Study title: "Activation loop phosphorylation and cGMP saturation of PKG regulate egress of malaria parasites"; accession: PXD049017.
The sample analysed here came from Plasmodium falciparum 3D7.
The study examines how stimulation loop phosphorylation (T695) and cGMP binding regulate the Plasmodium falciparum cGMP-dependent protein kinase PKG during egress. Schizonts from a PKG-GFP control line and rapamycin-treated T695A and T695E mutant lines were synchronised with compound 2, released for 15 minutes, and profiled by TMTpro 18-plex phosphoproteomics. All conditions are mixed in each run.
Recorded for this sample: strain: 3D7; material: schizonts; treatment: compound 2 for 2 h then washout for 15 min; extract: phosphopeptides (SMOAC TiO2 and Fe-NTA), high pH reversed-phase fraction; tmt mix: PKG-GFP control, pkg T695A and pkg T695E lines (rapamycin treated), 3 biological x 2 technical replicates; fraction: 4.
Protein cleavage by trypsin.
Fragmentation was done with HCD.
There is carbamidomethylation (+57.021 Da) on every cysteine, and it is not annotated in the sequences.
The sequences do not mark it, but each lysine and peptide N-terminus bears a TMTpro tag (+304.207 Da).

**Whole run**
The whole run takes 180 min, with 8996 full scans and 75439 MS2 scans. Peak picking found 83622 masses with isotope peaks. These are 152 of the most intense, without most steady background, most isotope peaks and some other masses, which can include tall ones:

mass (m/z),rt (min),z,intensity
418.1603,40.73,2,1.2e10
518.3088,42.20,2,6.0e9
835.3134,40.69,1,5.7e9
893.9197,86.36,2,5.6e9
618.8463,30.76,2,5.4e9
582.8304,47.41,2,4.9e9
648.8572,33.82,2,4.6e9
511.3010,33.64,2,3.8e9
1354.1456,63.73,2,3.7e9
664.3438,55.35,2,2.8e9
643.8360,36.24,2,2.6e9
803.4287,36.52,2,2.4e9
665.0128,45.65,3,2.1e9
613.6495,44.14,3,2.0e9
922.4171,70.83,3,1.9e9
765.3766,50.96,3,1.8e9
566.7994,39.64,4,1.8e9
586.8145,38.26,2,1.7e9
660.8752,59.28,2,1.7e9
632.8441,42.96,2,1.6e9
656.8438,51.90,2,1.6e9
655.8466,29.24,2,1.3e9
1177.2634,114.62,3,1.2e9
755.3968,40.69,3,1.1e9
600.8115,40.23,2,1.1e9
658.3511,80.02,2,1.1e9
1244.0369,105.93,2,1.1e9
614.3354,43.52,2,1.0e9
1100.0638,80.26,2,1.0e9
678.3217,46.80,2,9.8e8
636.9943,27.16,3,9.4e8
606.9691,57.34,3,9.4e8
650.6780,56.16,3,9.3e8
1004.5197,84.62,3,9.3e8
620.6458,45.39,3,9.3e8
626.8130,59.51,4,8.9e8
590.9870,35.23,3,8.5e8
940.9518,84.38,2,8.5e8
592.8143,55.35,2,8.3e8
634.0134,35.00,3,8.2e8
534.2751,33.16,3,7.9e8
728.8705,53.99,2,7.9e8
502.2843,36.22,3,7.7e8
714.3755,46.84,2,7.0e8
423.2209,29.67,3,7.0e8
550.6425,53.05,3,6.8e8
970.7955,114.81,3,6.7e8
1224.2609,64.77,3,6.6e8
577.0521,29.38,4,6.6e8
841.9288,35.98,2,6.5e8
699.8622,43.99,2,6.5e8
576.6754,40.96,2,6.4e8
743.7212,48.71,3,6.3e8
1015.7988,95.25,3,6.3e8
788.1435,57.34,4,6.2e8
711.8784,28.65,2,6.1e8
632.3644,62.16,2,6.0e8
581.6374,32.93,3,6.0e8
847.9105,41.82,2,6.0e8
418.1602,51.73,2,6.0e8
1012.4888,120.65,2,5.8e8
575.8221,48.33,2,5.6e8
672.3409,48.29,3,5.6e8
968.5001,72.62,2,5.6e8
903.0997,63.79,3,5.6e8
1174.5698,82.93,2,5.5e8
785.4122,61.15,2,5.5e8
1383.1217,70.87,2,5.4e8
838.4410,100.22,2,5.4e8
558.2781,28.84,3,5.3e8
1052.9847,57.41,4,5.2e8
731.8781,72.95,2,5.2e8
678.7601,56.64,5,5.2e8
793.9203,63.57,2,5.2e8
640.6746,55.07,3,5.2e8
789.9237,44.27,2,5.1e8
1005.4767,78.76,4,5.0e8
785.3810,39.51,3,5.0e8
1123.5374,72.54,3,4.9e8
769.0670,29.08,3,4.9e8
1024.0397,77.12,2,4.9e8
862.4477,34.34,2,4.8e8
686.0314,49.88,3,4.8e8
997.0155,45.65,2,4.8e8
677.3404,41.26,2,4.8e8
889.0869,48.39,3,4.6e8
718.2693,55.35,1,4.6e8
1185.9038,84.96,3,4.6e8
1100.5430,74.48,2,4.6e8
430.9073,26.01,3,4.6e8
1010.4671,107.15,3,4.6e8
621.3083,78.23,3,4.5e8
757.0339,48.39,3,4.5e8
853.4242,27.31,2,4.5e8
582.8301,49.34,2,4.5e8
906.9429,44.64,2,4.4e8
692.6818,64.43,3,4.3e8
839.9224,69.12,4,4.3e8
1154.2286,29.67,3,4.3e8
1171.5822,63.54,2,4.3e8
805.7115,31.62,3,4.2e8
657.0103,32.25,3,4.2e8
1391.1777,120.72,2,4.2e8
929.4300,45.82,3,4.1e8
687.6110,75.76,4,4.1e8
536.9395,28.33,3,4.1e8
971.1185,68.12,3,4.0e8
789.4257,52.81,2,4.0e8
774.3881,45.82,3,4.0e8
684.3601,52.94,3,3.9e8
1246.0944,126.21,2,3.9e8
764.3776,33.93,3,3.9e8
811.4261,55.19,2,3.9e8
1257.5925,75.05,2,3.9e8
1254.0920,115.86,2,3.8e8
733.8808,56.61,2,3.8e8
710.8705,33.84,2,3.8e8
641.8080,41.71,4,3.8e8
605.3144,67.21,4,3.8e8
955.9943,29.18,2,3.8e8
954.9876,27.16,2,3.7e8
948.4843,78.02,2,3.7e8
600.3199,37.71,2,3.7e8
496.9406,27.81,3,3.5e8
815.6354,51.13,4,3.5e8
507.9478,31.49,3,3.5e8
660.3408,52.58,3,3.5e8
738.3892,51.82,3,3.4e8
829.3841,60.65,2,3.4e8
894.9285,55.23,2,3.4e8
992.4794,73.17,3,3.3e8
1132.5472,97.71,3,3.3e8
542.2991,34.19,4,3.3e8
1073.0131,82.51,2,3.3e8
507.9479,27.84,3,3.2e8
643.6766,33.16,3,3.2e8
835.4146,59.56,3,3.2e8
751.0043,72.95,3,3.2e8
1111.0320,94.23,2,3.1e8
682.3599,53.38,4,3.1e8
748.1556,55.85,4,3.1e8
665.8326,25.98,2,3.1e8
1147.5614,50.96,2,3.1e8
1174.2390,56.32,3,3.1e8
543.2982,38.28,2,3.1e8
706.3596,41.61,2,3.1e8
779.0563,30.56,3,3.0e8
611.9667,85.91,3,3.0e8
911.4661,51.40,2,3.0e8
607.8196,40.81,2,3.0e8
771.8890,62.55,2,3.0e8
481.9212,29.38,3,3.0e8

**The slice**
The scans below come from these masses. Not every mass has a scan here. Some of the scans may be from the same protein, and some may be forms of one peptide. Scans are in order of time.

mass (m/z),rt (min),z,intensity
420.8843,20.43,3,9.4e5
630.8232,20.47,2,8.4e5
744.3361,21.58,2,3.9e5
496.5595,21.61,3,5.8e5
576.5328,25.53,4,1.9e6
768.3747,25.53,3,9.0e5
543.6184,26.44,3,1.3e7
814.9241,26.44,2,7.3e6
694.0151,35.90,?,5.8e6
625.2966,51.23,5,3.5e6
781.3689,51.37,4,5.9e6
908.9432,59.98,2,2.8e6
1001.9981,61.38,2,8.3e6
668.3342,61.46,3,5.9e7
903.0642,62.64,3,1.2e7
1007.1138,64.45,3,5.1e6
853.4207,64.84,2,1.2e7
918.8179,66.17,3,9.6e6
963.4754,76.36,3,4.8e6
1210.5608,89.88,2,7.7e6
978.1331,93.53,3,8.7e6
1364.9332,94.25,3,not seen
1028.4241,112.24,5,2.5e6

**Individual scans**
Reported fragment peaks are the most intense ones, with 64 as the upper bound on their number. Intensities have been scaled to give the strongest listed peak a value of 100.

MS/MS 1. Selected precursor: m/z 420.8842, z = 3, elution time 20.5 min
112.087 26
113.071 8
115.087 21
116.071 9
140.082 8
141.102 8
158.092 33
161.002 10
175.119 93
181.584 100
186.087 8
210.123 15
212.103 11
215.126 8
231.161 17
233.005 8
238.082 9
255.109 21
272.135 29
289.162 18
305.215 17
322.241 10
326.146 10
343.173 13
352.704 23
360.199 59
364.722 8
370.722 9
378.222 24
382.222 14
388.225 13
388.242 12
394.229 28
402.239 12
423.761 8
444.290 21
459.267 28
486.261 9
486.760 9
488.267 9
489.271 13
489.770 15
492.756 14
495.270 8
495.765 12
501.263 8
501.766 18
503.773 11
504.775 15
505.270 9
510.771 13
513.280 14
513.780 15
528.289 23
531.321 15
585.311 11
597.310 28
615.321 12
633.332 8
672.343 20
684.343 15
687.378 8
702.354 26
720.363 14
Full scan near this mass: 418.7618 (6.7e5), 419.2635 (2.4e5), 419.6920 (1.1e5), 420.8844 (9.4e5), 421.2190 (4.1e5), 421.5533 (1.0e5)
Assignment: RSSS[Phospho]VANR [80%] / RS[Phospho]SSVANR [10%] / RSS[Phospho]SVANR [5%]
Too few site-determining ions to place the modification firmly.
Source protein: Uncharacterized protein (PF3D7_1241200, Q8I517)
What each peak is (top candidate):
| m/z | ion |
|---|---|
| 175.119 | y1 |
| 289.162 | y2 |
| 360.199 | y3 |
| 459.267 | y4 |
| 231.161 | b1 2+ |
| 158.092 | y1-NH3 |
| 272.135 | y2-NH3 |
| 343.173 | y3-NH3 |
| 528.289 | y5-H3PO4 |
| 615.321 | y6-H3PO4 |
| 702.354 | y7-H3PO4 |
| 531.321 | b2-NH3 |
| 352.704 | b4-H3PO4 2+ |
| 402.239 | b5-H3PO4 2+ |
| 388.225 | p-H3PO4 3+ |
| 112.087 | Imm-R-NH3 |
| 305.215 | intact tag |

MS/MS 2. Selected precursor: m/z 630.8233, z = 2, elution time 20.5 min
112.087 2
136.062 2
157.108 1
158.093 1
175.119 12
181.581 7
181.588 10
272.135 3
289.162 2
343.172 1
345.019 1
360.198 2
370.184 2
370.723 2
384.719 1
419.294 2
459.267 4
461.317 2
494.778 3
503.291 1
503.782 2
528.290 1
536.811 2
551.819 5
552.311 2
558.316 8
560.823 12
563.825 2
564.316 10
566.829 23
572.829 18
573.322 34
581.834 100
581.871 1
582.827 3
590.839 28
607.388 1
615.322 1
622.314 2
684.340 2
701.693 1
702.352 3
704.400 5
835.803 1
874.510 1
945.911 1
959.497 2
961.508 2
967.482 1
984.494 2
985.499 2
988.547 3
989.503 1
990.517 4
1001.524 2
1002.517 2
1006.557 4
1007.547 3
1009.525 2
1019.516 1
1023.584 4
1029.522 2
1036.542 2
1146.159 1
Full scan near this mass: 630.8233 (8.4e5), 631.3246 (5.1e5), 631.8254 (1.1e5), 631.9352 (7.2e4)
Assignment: RSSS[Phospho]VANR [90%] / RSS[Phospho]SVANR [5%]
Too few site-determining ions to place the modification firmly.
Source protein: Uncharacterized protein (PF3D7_1241200, Q8I517)
What each peak is (top candidate):
| m/z | ion |
|---|---|
| 175.119 | y1 |
| 289.162 | y2 |
| 360.198 | y3 |
| 459.267 | y4 |
| 461.317 | b1 |
| 157.108 | y1-H2O |
| 158.093 | y1-NH3 |
| 272.135 | y2-NH3 |
| 343.172 | y3-NH3 |
| 528.290 | y5-H3PO4 |
| 615.322 | y6-H3PO4 |
| 702.352 | y7-H3PO4 |
| 704.400 | b4-H3PO4 |
| 874.510 | b6-H3PO4 |
| 988.547 | b7-H3PO4 |
| 494.778 | b7-H3PO4 2+ |
| 607.388 | a3 |
| 581.834 | p-H3PO4 2+ |
| 622.314 | p-NH3 2+ |
| 112.087 | Imm-R-NH3 |

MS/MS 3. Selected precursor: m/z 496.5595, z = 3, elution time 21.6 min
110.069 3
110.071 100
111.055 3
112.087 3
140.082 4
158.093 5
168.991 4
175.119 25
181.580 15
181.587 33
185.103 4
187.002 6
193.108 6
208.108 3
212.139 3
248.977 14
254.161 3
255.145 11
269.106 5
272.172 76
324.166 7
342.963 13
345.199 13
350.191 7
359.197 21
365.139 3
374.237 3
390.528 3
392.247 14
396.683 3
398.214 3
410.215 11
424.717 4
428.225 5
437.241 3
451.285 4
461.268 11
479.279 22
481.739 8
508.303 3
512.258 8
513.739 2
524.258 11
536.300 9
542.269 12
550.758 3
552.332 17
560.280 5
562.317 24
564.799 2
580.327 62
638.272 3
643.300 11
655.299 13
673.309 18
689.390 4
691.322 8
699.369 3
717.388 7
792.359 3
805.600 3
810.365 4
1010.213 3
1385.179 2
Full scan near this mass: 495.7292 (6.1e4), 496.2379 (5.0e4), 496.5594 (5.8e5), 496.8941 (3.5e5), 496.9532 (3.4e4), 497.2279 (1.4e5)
Assignment: SSTHMNSS[Phospho]PR [95%]
Source protein: Uncharacterized protein (PF3D7_1241200, Q8I517)
What each peak is:
| m/z | ion |
|---|---|
| 175.119 | y1 |
| 272.172 | y2 |
| 392.247 | b1 |
| 479.279 | b2 |
| 580.327 | b3 |
| 717.388 | b4 |
| 359.197 | b4 2+ |
| 424.717 | b5 2+ |
| 481.739 | b6 2+ |
| 158.093 | y1-NH3 |
| 254.161 | y2-H2O |
| 255.145 | y2-NH3 |
| 428.225 | y4-H3PO4 |
| 542.269 | y5-H3PO4 |
| 673.309 | y6-H3PO4 |
| 810.365 | y7-H3PO4 |
| 461.268 | b2-H2O |
| 562.317 | b3-H2O |
| 699.369 | b4-H2O |
| 350.191 | b4-H2O 2+ |
| 451.285 | a2 |
| 552.332 | a3 |
| 689.390 | a4 |
| 269.106 | internal HM |
| 110.071 | Imm-H |
| 112.087 | Imm-R-NH3 |

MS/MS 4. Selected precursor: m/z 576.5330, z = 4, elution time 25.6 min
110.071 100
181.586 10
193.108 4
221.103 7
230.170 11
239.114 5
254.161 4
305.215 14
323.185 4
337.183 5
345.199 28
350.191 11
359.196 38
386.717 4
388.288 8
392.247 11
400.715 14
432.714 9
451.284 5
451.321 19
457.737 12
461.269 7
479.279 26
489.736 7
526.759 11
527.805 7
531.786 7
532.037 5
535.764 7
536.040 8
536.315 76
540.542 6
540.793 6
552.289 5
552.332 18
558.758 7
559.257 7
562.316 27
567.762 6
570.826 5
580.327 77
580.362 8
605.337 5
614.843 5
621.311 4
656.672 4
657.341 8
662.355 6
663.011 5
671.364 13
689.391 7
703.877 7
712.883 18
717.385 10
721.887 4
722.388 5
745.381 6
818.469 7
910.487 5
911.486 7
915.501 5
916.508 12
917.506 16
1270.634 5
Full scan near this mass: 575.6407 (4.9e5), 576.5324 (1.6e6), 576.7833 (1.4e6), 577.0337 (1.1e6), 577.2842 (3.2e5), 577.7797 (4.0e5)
Relative to scan 3, this peptide measures about 815.45 Da heavier. The peaks in common include scan 3's b1, b2, b3, b4 and b4 2+.
Assignment: SSTHM[Oxidation]NSS[Phospho]PRTHEK [99%]
Source protein: Uncharacterized protein (PF3D7_1241200, Q8I517)
What each peak is:
| m/z | ion |
|---|---|
| 451.321 | y1 |
| 580.362 | y2 |
| 818.469 | y4 |
| 536.315 | y6 2+ |
| 392.247 | b1 |
| 479.279 | b2 |
| 580.327 | b3 |
| 717.385 | b4 |
| 359.196 | b4 2+ |
| 432.714 | b5 2+ |
| 489.736 | b6 2+ |
| 527.805 | y6-NH3 2+ |
| 570.826 | y7-H3PO4 2+ |
| 671.364 | y9-H3PO4 2+ |
| 461.269 | b2-H2O |
| 562.316 | b3-H2O |
| 350.191 | b4-H2O 2+ |
| 567.762 | b8-H3PO4 2+ |
| 451.284 | a2 |
| 552.332 | a3 |
| 689.391 | a4 |
| 221.103 | internal TH-H2O |
| 239.114 | internal TH |
| 254.161 | internal PR |
| 621.311 | internal PRTHE |
| 110.071 | Imm-H |
| 305.215 | intact tag |

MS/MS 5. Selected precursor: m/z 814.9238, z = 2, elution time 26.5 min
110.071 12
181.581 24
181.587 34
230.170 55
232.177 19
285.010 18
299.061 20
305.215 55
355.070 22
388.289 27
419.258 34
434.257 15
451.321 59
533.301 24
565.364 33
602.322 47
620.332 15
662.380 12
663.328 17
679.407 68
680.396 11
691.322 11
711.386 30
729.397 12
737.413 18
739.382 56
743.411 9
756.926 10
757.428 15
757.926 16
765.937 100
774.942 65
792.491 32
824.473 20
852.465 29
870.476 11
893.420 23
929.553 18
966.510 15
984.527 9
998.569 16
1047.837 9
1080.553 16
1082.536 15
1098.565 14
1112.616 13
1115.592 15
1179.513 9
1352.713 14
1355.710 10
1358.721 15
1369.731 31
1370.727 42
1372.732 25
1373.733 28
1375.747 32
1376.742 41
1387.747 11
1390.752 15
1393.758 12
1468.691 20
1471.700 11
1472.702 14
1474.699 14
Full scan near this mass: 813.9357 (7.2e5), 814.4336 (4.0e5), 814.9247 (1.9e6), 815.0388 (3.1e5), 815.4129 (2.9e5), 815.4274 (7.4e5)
Assignment: NNS[Phospho]HINNK [99%]
Source protein: Uncharacterized protein (PF3D7_1241200, Q8I517)
What each peak is:
| m/z | ion |
|---|---|
| 451.321 | y1 |
| 565.364 | y2 |
| 679.407 | y3 |
| 792.491 | y4 |
| 929.553 | y5 |
| 419.258 | b1 |
| 533.301 | b2 |
| 662.380 | y3-NH3 |
| 998.569 | y6-H3PO4 |
| 1112.616 | y7-H3PO4 |
| 602.322 | b3-H3PO4 |
| 739.382 | b4-H3PO4 |
| 852.465 | b5-H3PO4 |
| 966.510 | b6-H3PO4 |
| 1080.553 | b7-H3PO4 |
| 765.937 | p-H3PO4 2+ |
| 110.071 | Imm-H |
| 305.215 | intact tag |

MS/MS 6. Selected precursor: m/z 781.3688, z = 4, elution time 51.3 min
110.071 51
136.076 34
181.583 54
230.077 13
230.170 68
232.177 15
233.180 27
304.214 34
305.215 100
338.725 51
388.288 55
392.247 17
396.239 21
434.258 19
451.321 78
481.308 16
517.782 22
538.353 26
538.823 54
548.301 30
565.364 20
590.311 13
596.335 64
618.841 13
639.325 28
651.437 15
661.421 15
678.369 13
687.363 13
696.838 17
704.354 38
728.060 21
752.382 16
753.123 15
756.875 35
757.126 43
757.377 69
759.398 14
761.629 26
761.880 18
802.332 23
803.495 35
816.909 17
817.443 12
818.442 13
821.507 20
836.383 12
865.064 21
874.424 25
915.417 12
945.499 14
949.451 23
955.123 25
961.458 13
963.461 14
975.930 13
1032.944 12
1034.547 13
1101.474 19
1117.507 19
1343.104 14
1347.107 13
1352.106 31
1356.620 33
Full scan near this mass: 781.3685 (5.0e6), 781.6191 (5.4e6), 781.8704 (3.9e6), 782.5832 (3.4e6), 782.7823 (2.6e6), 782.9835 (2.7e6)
Assignment: SKHDDYYDDNENEDS[Phospho]RK [99%]
Source protein: SPRY domain-containing protein, putative (PF3D7_1014300, Q8IJQ2)
What each peak is:
| m/z | ion |
|---|---|
| 451.321 | y1 |
| 304.214 | y2 2+ |
| 392.247 | b1 |
| 481.308 | b3 2+ |
| 538.823 | b4 2+ |
| 596.335 | b5 2+ |
| 759.398 | b7 2+ |
| 816.909 | b8 2+ |
| 874.424 | b9 2+ |
| 1117.507 | b13 2+ |
| 338.725 | y3-H3PO4 2+ |
| 396.239 | y4-H3PO4 2+ |
| 1034.547 | y6-H3PO4 |
| 517.782 | y6-H3PO4 2+ |
| 639.325 | y8-H3PO4 2+ |
| 696.838 | y9-H3PO4 2+ |
| 756.875 | p-H3PO4 4+ |
| 110.071 | Imm-H |
| 136.076 | Imm-Y |
| 305.215 | intact tag |
| 757.126 | p-H3PO4 4+ iso1 |
| 757.377 | p-H3PO4 4+ iso2 |

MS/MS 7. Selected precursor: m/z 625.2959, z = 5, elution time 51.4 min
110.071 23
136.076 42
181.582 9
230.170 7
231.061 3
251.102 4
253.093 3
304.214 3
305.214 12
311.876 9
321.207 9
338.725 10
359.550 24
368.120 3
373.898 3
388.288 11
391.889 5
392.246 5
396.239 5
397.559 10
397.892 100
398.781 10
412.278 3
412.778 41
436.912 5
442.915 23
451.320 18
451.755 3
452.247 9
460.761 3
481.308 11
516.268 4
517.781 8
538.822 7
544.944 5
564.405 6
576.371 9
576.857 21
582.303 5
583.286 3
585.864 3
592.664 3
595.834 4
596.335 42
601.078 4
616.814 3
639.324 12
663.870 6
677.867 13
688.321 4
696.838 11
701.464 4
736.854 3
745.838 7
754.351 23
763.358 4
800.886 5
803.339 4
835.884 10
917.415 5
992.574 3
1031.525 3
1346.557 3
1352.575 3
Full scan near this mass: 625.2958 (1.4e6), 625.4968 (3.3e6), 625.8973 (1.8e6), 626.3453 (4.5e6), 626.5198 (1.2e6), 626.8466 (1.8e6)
The same neutral mass as scan 6, at another charge and at about the same time. Recurring here: that scan's b1, b3 2+, b4 2+, b5 2+, y1 and y2 2+.
Assignment: SKHDDYYDDNENEDS[Phospho]RK [99%]
Source protein: SPRY domain-containing protein, putative (PF3D7_1014300, Q8IJQ2)
What each peak is:
| m/z | ion |
|---|---|
| 451.320 | y1 |
| 304.214 | y2 2+ |
| 803.339 | y10 2+ |
| 392.246 | b1 |
| 412.778 | b2 2+ |
| 481.308 | b3 2+ |
| 321.207 | b3 3+ |
| 538.822 | b4 2+ |
| 359.550 | b4 3+ |
| 596.335 | b5 2+ |
| 397.892 | b5 3+ |
| 677.867 | b6 2+ |
| 452.247 | b6 3+ |
| 544.944 | b8 3+ |
| 583.286 | b9 3+ |
| 338.725 | y3-H3PO4 2+ |
| 396.239 | y4-H3PO4 2+ |
| 460.761 | y5-H3PO4 2+ |
| 517.781 | y6-H3PO4 2+ |
| 582.303 | y7-H3PO4 2+ |
| 639.324 | y8-H3PO4 2+ |
| 696.838 | y9-H3PO4 2+ |
| 754.351 | y10-H3PO4 2+ |
| 835.884 | y11-H3PO4 2+ |
| 917.415 | y12-H3PO4 2+ |
| 231.061 | internal DD |
| 253.093 | internal HD |
| 368.120 | internal HDD |
| 110.071 | Imm-H |
| 136.076 | Imm-Y |
| 305.214 | intact tag |

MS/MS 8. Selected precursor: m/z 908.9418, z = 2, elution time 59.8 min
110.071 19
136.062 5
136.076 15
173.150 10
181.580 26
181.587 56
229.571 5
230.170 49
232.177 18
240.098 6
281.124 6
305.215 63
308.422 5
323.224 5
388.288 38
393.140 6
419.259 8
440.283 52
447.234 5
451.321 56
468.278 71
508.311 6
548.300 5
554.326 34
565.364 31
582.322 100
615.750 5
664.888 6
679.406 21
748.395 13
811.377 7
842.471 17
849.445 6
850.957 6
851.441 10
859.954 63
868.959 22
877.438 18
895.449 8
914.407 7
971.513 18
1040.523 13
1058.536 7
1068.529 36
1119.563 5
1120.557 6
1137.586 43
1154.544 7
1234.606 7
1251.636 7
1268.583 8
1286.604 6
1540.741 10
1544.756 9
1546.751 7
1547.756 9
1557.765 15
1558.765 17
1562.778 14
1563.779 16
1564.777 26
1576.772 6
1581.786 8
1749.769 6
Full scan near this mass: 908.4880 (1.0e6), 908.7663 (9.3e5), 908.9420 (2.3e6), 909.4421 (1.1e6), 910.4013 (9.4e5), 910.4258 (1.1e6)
Assignment: YNPS[Phospho]EYNNK [99%]
Source protein: Uncharacterized protein (PF3D7_1241200, Q8I517)
What each peak is:
| m/z | ion |
|---|---|
| 451.321 | y1 |
| 565.364 | y2 |
| 679.406 | y3 |
| 842.471 | y4 |
| 971.513 | y5 |
| 468.278 | b1 |
| 582.322 | b2 |
| 1137.586 | y7-H3PO4 |
| 1251.636 | y8-H3PO4 |
| 748.395 | b4-H3PO4 |
| 877.438 | b5-H3PO4 |
| 1154.544 | b7-H3PO4 |
| 1268.583 | b8-H3PO4 |
| 440.283 | a1 |
| 554.326 | a2 |
| 859.954 | p-H3PO4 2+ |
| 136.076 | Imm-Y |
| 305.215 | intact tag |

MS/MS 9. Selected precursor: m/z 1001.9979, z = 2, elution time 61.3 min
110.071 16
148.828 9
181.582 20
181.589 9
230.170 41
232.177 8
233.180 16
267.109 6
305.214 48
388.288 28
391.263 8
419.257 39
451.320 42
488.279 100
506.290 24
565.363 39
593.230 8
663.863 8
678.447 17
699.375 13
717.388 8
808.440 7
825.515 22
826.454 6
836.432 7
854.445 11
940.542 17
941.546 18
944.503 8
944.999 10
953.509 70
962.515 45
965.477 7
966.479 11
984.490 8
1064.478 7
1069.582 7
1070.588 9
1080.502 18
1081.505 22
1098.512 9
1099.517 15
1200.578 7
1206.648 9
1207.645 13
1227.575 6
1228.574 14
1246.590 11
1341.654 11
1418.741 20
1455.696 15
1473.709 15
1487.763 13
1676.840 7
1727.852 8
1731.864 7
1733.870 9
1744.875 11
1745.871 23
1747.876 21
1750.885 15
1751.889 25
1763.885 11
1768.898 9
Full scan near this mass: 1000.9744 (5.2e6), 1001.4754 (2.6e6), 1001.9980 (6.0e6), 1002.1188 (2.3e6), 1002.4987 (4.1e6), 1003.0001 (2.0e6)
Assignment: NS[Phospho]PNHEDFLNK [99%]
Source protein: Uncharacterized protein (PF3D7_1241200, Q8I517)
What each peak is:
| m/z | ion |
|---|---|
| 451.320 | y1 |
| 565.363 | y2 |
| 678.447 | y3 |
| 825.515 | y4 |
| 940.542 | y5 |
| 1069.582 | y6 |
| 1206.648 | y7 |
| 419.257 | b1 |
| 488.279 | b2-H3PO4 |
| 699.375 | b4-H3PO4 |
| 836.432 | b5-H3PO4 |
| 965.477 | b6-H3PO4 |
| 1080.502 | b7-H3PO4 |
| 1227.575 | b8-H3PO4 |
| 391.263 | a1 |
| 593.230 | internal PNHED |
| 110.071 | Imm-H |
| 305.214 | intact tag |
| 941.546 | y5 iso1 |
| 1070.588 | y6 iso1 |
| 1081.505 | b7-H3PO4 iso1 |
| 1207.645 | y7 iso1 |

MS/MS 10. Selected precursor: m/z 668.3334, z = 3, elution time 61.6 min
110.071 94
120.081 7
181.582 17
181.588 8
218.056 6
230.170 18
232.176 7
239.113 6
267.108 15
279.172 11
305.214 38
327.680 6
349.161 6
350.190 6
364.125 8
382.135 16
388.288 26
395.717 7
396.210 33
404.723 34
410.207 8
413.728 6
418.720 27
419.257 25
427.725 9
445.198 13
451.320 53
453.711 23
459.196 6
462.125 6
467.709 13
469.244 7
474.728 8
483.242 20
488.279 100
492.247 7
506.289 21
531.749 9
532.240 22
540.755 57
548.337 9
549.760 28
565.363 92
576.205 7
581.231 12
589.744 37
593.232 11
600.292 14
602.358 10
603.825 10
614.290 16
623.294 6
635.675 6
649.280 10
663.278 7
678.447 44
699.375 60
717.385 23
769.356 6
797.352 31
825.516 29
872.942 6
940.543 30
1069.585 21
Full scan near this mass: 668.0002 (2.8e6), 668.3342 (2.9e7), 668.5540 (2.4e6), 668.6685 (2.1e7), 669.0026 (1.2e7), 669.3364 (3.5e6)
The same neutral mass as scan 9, at another charge and at about the same time. Recurring here: scan 9's b1, y1, y2, y3, y4, y5 and y6.
Assignment: NS[Phospho]PNHEDFLNK [99%]
Source protein: Uncharacterized protein (PF3D7_1241200, Q8I517)
What each peak is:
| m/z | ion |
|---|---|
| 451.320 | y1 |
| 565.363 | y2 |
| 678.447 | y3 |
| 825.516 | y4 |
| 940.543 | y5 |
| 1069.585 | y6 |
| 603.825 | y7 2+ |
| 419.257 | b1 |
| 797.352 | b4 |
| 467.709 | b5 2+ |
| 589.744 | b7 2+ |
| 663.278 | b8 2+ |
| 548.337 | y2-NH3 |
| 488.279 | b2-H3PO4 |
| 699.375 | b4-H3PO4 |
| 418.720 | b5-H3PO4 2+ |
| 459.196 | b5-NH3 2+ |
| 483.242 | b6-H3PO4 2+ |
| 540.755 | b7-H3PO4 2+ |
| 581.231 | b7-NH3 2+ |
| 614.290 | b8-H3PO4 2+ |
| 769.356 | a4 |
| 635.675 | p-H3PO4 3+ |
| 239.113 | internal HE-CO |
| 267.108 | internal HE |
| 349.161 | internal PNH |
| 364.125 | internal HED-H2O |
| 382.135 | internal HED |
| 593.232 | internal PNHED |
| 110.071 | Imm-H |
| 120.081 | Imm-F |
| 305.214 | intact tag |

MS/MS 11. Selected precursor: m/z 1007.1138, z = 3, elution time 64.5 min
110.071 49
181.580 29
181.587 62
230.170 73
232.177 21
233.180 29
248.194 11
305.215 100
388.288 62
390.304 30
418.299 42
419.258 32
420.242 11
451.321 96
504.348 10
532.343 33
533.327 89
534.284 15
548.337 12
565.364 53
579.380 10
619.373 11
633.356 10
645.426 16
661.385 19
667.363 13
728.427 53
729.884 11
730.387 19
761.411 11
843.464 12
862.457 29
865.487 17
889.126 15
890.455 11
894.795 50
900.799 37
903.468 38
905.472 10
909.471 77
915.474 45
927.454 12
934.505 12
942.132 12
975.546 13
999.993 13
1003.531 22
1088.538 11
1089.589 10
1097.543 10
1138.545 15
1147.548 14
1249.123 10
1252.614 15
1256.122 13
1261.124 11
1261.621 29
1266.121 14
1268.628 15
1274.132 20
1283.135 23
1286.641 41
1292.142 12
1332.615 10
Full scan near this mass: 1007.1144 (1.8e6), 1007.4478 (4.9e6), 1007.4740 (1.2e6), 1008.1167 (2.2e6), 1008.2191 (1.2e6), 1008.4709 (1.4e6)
Assignment: LDQSNINS[Phospho]RGSYTS[Phospho]S[Phospho]HYNK [30%] / LDQSNINSRGS[Phospho]YTS[Phospho]S[Phospho]HYNK [20%] / LDQSNINS[Phospho]RGSY[Phospho]TSS[Phospho]HYNK [15%] / LDQSNINSRGS[Phospho]Y[Phospho]TSS[Phospho]HYNK [10%]
Too few site-determining ions to place the modification firmly.
Source protein: Uncharacterized protein (PF3D7_1241200, Q8I517), if the peptide is right
What each peak is (top candidate):
| m/z | ion |
|---|---|
| 451.321 | y1 |
| 565.364 | y2 |
| 728.427 | y3 |
| 865.487 | y4 |
| 418.299 | b1 |
| 533.327 | b2 |
| 661.385 | b3 |
| 862.457 | b5 |
| 975.546 | b6 |
| 1089.589 | b7 |
| 548.337 | y2-NH3 |
| 934.505 | y5-H3PO4 |
| 729.884 | b11-H3PO4 2+ |
| 390.304 | a1 |
| 110.071 | Imm-H |
| 305.215 | intact tag |
| 730.387 | b11-H3PO4 2+ iso1 |

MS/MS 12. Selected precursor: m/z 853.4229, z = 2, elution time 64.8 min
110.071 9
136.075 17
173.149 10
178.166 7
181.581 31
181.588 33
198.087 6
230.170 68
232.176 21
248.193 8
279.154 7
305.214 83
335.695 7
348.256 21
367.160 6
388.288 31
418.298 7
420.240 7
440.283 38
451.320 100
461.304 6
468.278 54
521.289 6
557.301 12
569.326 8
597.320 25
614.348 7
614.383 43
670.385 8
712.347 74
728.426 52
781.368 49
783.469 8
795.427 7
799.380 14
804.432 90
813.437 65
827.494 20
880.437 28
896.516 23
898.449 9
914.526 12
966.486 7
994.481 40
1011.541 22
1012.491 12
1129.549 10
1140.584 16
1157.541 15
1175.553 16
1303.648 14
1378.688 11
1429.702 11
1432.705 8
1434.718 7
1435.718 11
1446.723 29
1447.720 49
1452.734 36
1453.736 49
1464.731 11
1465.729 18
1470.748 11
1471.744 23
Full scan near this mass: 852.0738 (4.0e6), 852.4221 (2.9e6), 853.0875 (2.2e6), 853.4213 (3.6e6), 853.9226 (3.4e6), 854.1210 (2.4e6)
Assignment: YEDS[Phospho]VNYK [99%]
Source protein: Uncharacterized protein (PF3D7_1241200, Q8I517)
What each peak is:
| m/z | ion |
|---|---|
| 451.320 | y1 |
| 614.383 | y2 |
| 728.426 | y3 |
| 827.494 | y4 |
| 468.278 | b1 |
| 597.320 | b2 |
| 712.347 | b3 |
| 896.516 | y5-H3PO4 |
| 1011.541 | y6-H3PO4 |
| 1140.584 | y7-H3PO4 |
| 781.368 | b4-H3PO4 |
| 880.437 | b5-H3PO4 |
| 1157.541 | b7-H3PO4 |
| 440.283 | a1 |
| 569.326 | a2 |
| 804.432 | p-H3PO4 2+ |
| 136.075 | Imm-Y |
| 305.214 | intact tag |

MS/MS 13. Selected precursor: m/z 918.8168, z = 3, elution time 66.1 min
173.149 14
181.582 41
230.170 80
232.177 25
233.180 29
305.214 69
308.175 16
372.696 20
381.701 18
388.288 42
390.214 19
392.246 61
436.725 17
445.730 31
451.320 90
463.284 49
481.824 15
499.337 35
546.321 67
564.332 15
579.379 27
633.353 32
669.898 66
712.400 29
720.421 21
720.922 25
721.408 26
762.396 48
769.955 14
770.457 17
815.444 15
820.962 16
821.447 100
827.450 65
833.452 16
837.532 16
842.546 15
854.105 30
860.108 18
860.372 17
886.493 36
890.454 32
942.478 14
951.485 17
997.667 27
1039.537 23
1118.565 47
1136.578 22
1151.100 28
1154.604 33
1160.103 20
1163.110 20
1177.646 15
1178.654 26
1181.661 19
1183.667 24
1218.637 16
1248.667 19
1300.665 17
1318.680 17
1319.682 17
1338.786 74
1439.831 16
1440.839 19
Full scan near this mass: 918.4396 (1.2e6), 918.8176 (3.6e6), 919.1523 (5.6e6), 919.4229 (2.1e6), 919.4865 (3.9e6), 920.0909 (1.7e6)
Assignment: SATS[Phospho]EQLDVTPEDNKK [95%]
Source protein: SPRY domain-containing protein, putative (PF3D7_1014300, Q8IJQ2)
What each peak is:
| m/z | ion |
|---|---|
| 451.320 | y1 |
| 997.667 | y3 |
| 499.337 | y3 2+ |
| 1338.786 | y6 |
| 669.898 | y6 2+ |
| 1439.831 | y7 |
| 720.421 | y7 2+ |
| 769.955 | y8 2+ |
| 392.246 | b1 |
| 463.284 | b2 |
| 564.332 | b3 |
| 860.372 | b5 |
| 546.321 | b3-H2O |
| 633.353 | b4-H3PO4 |
| 762.396 | b5-H3PO4 |
| 890.454 | b6-H3PO4 |
| 1118.565 | b8-H3PO4 |
| 1318.680 | b10-H3PO4 |
| 305.214 | intact tag |
| 720.922 | y7 2+ iso1 |
| 770.457 | y8 2+ iso1 |
| 1319.682 | b10-H3PO4 iso1 |
| 1440.839 | y7 iso1 |

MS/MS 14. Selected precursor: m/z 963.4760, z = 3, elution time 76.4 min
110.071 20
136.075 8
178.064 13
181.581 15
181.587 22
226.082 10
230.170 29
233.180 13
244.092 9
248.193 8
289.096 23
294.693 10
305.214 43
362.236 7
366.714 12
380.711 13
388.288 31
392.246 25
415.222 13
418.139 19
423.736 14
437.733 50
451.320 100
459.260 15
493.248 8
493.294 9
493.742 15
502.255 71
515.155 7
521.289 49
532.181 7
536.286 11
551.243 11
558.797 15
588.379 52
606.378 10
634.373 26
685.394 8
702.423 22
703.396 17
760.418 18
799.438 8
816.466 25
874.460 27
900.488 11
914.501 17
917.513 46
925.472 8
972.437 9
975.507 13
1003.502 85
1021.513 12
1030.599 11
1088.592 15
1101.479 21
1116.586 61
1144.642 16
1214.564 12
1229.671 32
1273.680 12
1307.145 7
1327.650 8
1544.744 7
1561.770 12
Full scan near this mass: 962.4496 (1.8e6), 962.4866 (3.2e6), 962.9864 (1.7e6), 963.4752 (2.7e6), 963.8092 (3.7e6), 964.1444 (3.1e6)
Assignment: SEIS[Phospho]GNEIICQENITNNHK [99%]
Source protein: Uncharacterized protein (PF3D7_1241200, Q8I517)
What each peak is:
| m/z | ion |
|---|---|
| 451.320 | y1 |
| 588.379 | y2 |
| 294.693 | y2 2+ |
| 702.423 | y3 |
| 816.466 | y4 |
| 917.513 | y5 |
| 459.260 | y5 2+ |
| 1030.599 | y6 |
| 1144.642 | y7 |
| 1273.680 | y8 |
| 1561.770 | y10 |
| 392.246 | b1 |
| 521.289 | b2 |
| 634.373 | b3 |
| 972.437 | b6 |
| 1101.479 | b7 |
| 1214.564 | b8 |
| 1327.650 | b9 |
| 685.394 | y3-NH3 |
| 799.438 | y4-NH3 |
| 900.488 | y5-NH3 |
| 1544.744 | y10-NH3 |
| 703.396 | b4-H3PO4 |
| 760.418 | b5-H3PO4 |
| 874.460 | b6-H3PO4 |
| 1003.502 | b7-H3PO4 |
| 1116.586 | b8-H3PO4 |
| 1229.671 | b9-H3PO4 |
| 493.294 | a2 |
| 606.378 | a3 |
| 226.082 | internal NE-H2O |
| 244.092 | internal NE |
| 289.096 | internal CQ |
| 418.139 | internal CQE |
| 532.181 | internal CQEN |
| 110.071 | Imm-H |
| 305.214 | intact tag |

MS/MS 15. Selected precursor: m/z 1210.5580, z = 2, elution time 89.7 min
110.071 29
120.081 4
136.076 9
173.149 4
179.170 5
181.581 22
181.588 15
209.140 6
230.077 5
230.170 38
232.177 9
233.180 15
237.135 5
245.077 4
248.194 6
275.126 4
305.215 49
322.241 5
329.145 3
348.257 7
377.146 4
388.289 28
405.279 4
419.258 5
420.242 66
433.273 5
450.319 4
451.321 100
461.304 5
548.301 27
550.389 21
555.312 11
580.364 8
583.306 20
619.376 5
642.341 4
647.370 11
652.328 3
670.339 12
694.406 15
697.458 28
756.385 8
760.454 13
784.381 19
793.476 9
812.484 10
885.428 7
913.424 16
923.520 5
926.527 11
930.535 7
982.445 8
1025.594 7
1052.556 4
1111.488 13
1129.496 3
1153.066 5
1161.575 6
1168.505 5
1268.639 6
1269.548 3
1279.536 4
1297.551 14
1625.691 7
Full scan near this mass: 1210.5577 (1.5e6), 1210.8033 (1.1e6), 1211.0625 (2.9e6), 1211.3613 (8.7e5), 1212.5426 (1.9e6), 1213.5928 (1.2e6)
Assignment: DYSNES[Phospho]EGEVNDFVK [99%]
Source protein: Uncharacterized protein (PF3D7_1241200, Q8I517)
What each peak is:
| m/z | ion |
|---|---|
| 451.321 | y1 |
| 550.389 | y2 |
| 697.458 | y3 |
| 812.484 | y4 |
| 926.527 | y5 |
| 1025.594 | y6 |
| 420.242 | b1 |
| 583.306 | b2 |
| 670.339 | b3 |
| 784.381 | b4 |
| 913.424 | b5 |
| 652.328 | b3-H2O |
| 982.445 | b6-H3PO4 |
| 1111.488 | b7-H3PO4 |
| 1168.505 | b8-H3PO4 |
| 1297.551 | b9-H3PO4 |
| 1625.691 | b12-H3PO4 |
| 555.312 | a2 |
| 642.341 | a3 |
| 756.385 | a4 |
| 885.428 | a5 |
| 1161.575 | p-H3PO4 2+ |
| 230.077 | internal ND |
| 329.145 | internal VND |
| 377.146 | internal NDF |
| 120.081 | Imm-F |
| 136.076 | Imm-Y |
| 305.215 | intact tag |

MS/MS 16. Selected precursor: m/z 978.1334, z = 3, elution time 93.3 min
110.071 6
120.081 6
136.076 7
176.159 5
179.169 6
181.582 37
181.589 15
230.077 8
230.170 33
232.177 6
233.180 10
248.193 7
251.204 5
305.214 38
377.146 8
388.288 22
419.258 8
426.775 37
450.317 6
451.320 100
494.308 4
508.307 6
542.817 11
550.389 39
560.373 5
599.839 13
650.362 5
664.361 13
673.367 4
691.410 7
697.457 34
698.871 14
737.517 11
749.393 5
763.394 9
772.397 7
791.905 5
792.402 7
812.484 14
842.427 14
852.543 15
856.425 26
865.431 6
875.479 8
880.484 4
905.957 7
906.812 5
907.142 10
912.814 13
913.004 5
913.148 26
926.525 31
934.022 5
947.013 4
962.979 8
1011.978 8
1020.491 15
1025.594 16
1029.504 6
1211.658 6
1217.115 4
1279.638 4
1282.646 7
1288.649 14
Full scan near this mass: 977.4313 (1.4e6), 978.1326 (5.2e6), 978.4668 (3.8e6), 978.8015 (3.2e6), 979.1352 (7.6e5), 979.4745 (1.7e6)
Relative to scan 15, the neutral mass is about 512.28 Da heavier. Shared peaks include scan 15's y1, y2, y3, y4, y5 and y6.
Assignment: KDYS[Phospho]NES[Phospho]EGEVNDFVK [99%]
Source protein: Uncharacterized protein (PF3D7_1241200, Q8I517)
What each peak is:
| m/z | ion |
|---|---|
| 451.320 | y1 |
| 550.389 | y2 |
| 697.457 | y3 |
| 812.484 | y4 |
| 926.525 | y5 |
| 1025.594 | y6 |
| 1211.658 | y8 |
| 737.517 | b1 |
| 852.543 | b2 |
| 426.775 | b2 2+ |
| 508.307 | b3 2+ |
| 542.817 | b4-H3PO4 2+ |
| 599.839 | b5-H3PO4 2+ |
| 664.361 | b6-H3PO4 2+ |
| 230.077 | internal ND |
| 377.146 | internal NDF |
| 120.081 | Imm-F |
| 136.076 | Imm-Y |
| 305.214 | intact tag |

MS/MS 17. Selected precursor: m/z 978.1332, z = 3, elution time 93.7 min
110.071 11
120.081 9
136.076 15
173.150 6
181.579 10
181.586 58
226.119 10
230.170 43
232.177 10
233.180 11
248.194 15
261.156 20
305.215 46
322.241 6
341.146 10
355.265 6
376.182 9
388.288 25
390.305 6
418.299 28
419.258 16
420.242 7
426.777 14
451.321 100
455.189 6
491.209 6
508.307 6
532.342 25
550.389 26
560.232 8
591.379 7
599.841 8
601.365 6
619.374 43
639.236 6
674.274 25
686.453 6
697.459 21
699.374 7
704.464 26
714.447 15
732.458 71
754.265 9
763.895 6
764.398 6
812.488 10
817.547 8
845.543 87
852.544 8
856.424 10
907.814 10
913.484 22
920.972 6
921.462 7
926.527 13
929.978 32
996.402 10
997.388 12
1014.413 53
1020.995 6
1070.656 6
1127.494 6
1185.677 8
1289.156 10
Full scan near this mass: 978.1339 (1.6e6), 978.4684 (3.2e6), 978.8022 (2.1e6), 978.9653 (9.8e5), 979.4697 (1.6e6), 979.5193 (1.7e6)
The same precursor as scan 16 and at about the same time. Recurring here: scan 16's b2, b2 2+, b3 2+, y1, y2, y3, y4 and y5.
Assignment: KDYS[Phospho]NES[Phospho]EGEVNDFVK [95%]
Source protein: Uncharacterized protein (PF3D7_1241200, Q8I517)
What each peak is:
| m/z | ion |
|---|---|
| 451.321 | y1 |
| 550.389 | y2 |
| 697.459 | y3 |
| 812.488 | y4 |
| 926.527 | y5 |
| 852.544 | b2 |
| 426.777 | b2 2+ |
| 508.307 | b3 2+ |
| 599.841 | b5-H3PO4 2+ |
| 120.081 | Imm-F |
| 136.076 | Imm-Y |
| 305.215 | intact tag |

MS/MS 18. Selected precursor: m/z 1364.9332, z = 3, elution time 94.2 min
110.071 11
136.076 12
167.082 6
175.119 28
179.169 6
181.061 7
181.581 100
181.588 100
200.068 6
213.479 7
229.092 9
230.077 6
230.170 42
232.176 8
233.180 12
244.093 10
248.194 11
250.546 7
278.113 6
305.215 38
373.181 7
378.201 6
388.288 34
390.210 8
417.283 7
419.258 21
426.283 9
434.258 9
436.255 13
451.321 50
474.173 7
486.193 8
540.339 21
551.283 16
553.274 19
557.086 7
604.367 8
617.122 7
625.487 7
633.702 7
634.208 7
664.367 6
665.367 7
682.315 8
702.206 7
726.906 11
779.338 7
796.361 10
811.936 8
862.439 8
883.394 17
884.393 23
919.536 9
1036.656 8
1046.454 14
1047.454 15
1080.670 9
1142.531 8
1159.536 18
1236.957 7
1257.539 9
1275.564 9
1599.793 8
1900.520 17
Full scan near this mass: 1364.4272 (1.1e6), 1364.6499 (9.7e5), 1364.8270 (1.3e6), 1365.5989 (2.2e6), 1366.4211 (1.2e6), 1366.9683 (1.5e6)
Assignment: NKIDQEDSTMSDEY[Phospho]NMNNDLYSNEYTNR isolated at M+1 [35%] / NKIDQEDS[Phospho]TMSDEYNMNNDLYSNEYTNR isolated at M+1 [30%] / NKIDQEDSTMS[Phospho]DEYNMNNDLYSNEYTNR isolated at M+1 [15%] / NKIDQEDST[Phospho]MSDEYNMNNDLYSNEYTNR isolated at M+1 [10%]
Too few site-determining ions to place the modification firmly.
Source protein: Uncharacterized protein (PF3D7_1241200, Q8I517)
What each peak is (top candidate):
| m/z | ion |
|---|---|
| 175.119 | y1 |
| 390.210 | y3 |
| 553.274 | y4 |
| 682.315 | y5 |
| 796.361 | y6 |
| 883.394 | y7 |
| 1046.454 | y8 |
| 1159.536 | y9 |
| 419.258 | b1 |
| 426.283 | b2 2+ |
| 540.339 | b4 2+ |
| 604.367 | b5 2+ |
| 373.181 | y3-NH3 |
| 779.338 | y6-NH3 |
| 1257.539 | y10-NH3 |
| 811.936 | b9-NH3 2+ |
| 474.173 | internal NMNN |
| 136.076 | Imm-Y |
| 305.215 | intact tag |
| 884.393 | y7 iso1 |
| 1047.454 | y8 iso1 |

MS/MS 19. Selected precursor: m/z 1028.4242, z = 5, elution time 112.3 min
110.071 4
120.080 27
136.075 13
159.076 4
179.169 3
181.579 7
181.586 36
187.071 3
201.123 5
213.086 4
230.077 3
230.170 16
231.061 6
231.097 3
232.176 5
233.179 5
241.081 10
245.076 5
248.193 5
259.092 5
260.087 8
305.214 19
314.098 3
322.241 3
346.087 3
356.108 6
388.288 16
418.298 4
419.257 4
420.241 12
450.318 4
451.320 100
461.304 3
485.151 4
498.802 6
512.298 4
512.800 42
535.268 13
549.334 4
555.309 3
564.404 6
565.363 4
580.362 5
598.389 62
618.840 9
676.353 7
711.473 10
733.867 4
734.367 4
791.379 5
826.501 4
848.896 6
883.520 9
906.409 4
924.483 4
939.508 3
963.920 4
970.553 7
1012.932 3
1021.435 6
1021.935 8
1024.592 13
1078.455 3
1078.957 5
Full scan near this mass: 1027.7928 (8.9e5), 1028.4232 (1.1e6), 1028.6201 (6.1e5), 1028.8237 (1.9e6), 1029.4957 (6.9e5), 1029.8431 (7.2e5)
Assignment: not identified

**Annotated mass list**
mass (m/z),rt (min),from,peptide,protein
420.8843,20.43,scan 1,RSSS[Phospho]VANR (site uncertain),Uncharacterized protein (Q8I517)
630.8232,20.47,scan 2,RSSS[Phospho]VANR (site uncertain),Uncharacterized protein (Q8I517)
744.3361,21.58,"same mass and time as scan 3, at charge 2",SSTHMNSS[Phospho]PR,Uncharacterized protein (Q8I517)
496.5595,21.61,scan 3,SSTHMNSS[Phospho]PR,Uncharacterized protein (Q8I517)
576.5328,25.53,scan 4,SSTHM[Oxidation]NSS[Phospho]PRTHEK,Uncharacterized protein (Q8I517)
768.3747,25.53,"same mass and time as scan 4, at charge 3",SSTHM[Oxidation]NSS[Phospho]PRTHEK,Uncharacterized protein (Q8I517)
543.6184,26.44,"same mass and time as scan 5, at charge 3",NNS[Phospho]HINNK,Uncharacterized protein (Q8I517)
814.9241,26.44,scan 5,NNS[Phospho]HINNK,Uncharacterized protein (Q8I517)
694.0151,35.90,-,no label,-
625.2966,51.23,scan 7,SKHDDYYDDNENEDS[Phospho]RK,"SPRY domain-containing protein, putative (Q8IJQ2)"
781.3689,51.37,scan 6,SKHDDYYDDNENEDS[Phospho]RK,"SPRY domain-containing protein, putative (Q8IJQ2)"
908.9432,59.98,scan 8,YNPS[Phospho]EYNNK,Uncharacterized protein (Q8I517)
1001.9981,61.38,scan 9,NS[Phospho]PNHEDFLNK,Uncharacterized protein (Q8I517)
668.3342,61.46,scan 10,NS[Phospho]PNHEDFLNK,Uncharacterized protein (Q8I517)
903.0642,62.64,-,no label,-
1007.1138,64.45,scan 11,LDQSNINS[Phospho]RGSYTS[Phospho]S[Phospho]HYNK (only a guess),"Uncharacterized protein (Q8I517), if the peptide is right"
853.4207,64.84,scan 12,YEDS[Phospho]VNYK,Uncharacterized protein (Q8I517)
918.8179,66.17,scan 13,SATS[Phospho]EQLDVTPEDNKK,"SPRY domain-containing protein, putative (Q8IJQ2)"
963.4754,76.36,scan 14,SEIS[Phospho]GNEIICQENITNNHK,Uncharacterized protein (Q8I517)
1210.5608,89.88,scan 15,DYSNES[Phospho]EGEVNDFVK,Uncharacterized protein (Q8I517)
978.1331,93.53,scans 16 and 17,KDYS[Phospho]NES[Phospho]EGEVNDFVK,Uncharacterized protein (Q8I517)
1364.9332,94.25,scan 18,NKIDQEDSTMSDEY[Phospho]NMNNDLYSNEYTNR isolated at M+1 (site uncertain),Uncharacterized protein (Q8I517)
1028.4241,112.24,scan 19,no label,-

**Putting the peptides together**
- Scans 1, 2, 3, 4, 5, 8, 9, 10, 12, 14, 15, 16, 17 and 18: 11 peptides of Uncharacterized protein (PF3D7_1241200, Q8I517). These scans cover residues 384-402, 444-454, 599-607, 621-634, 721-736, 855-882, 1349-1356, 1398-1405 and 1448-1455 of its 2309 residues. Scan 11 may belong here too.
- Scans 6, 7 and 13: 2 peptides of SPRY domain-containing protein, putative (PF3D7_1014300, Q8IJQ2). These scans cover residues 1110-1126 and 1500-1515 of its 2379 residues.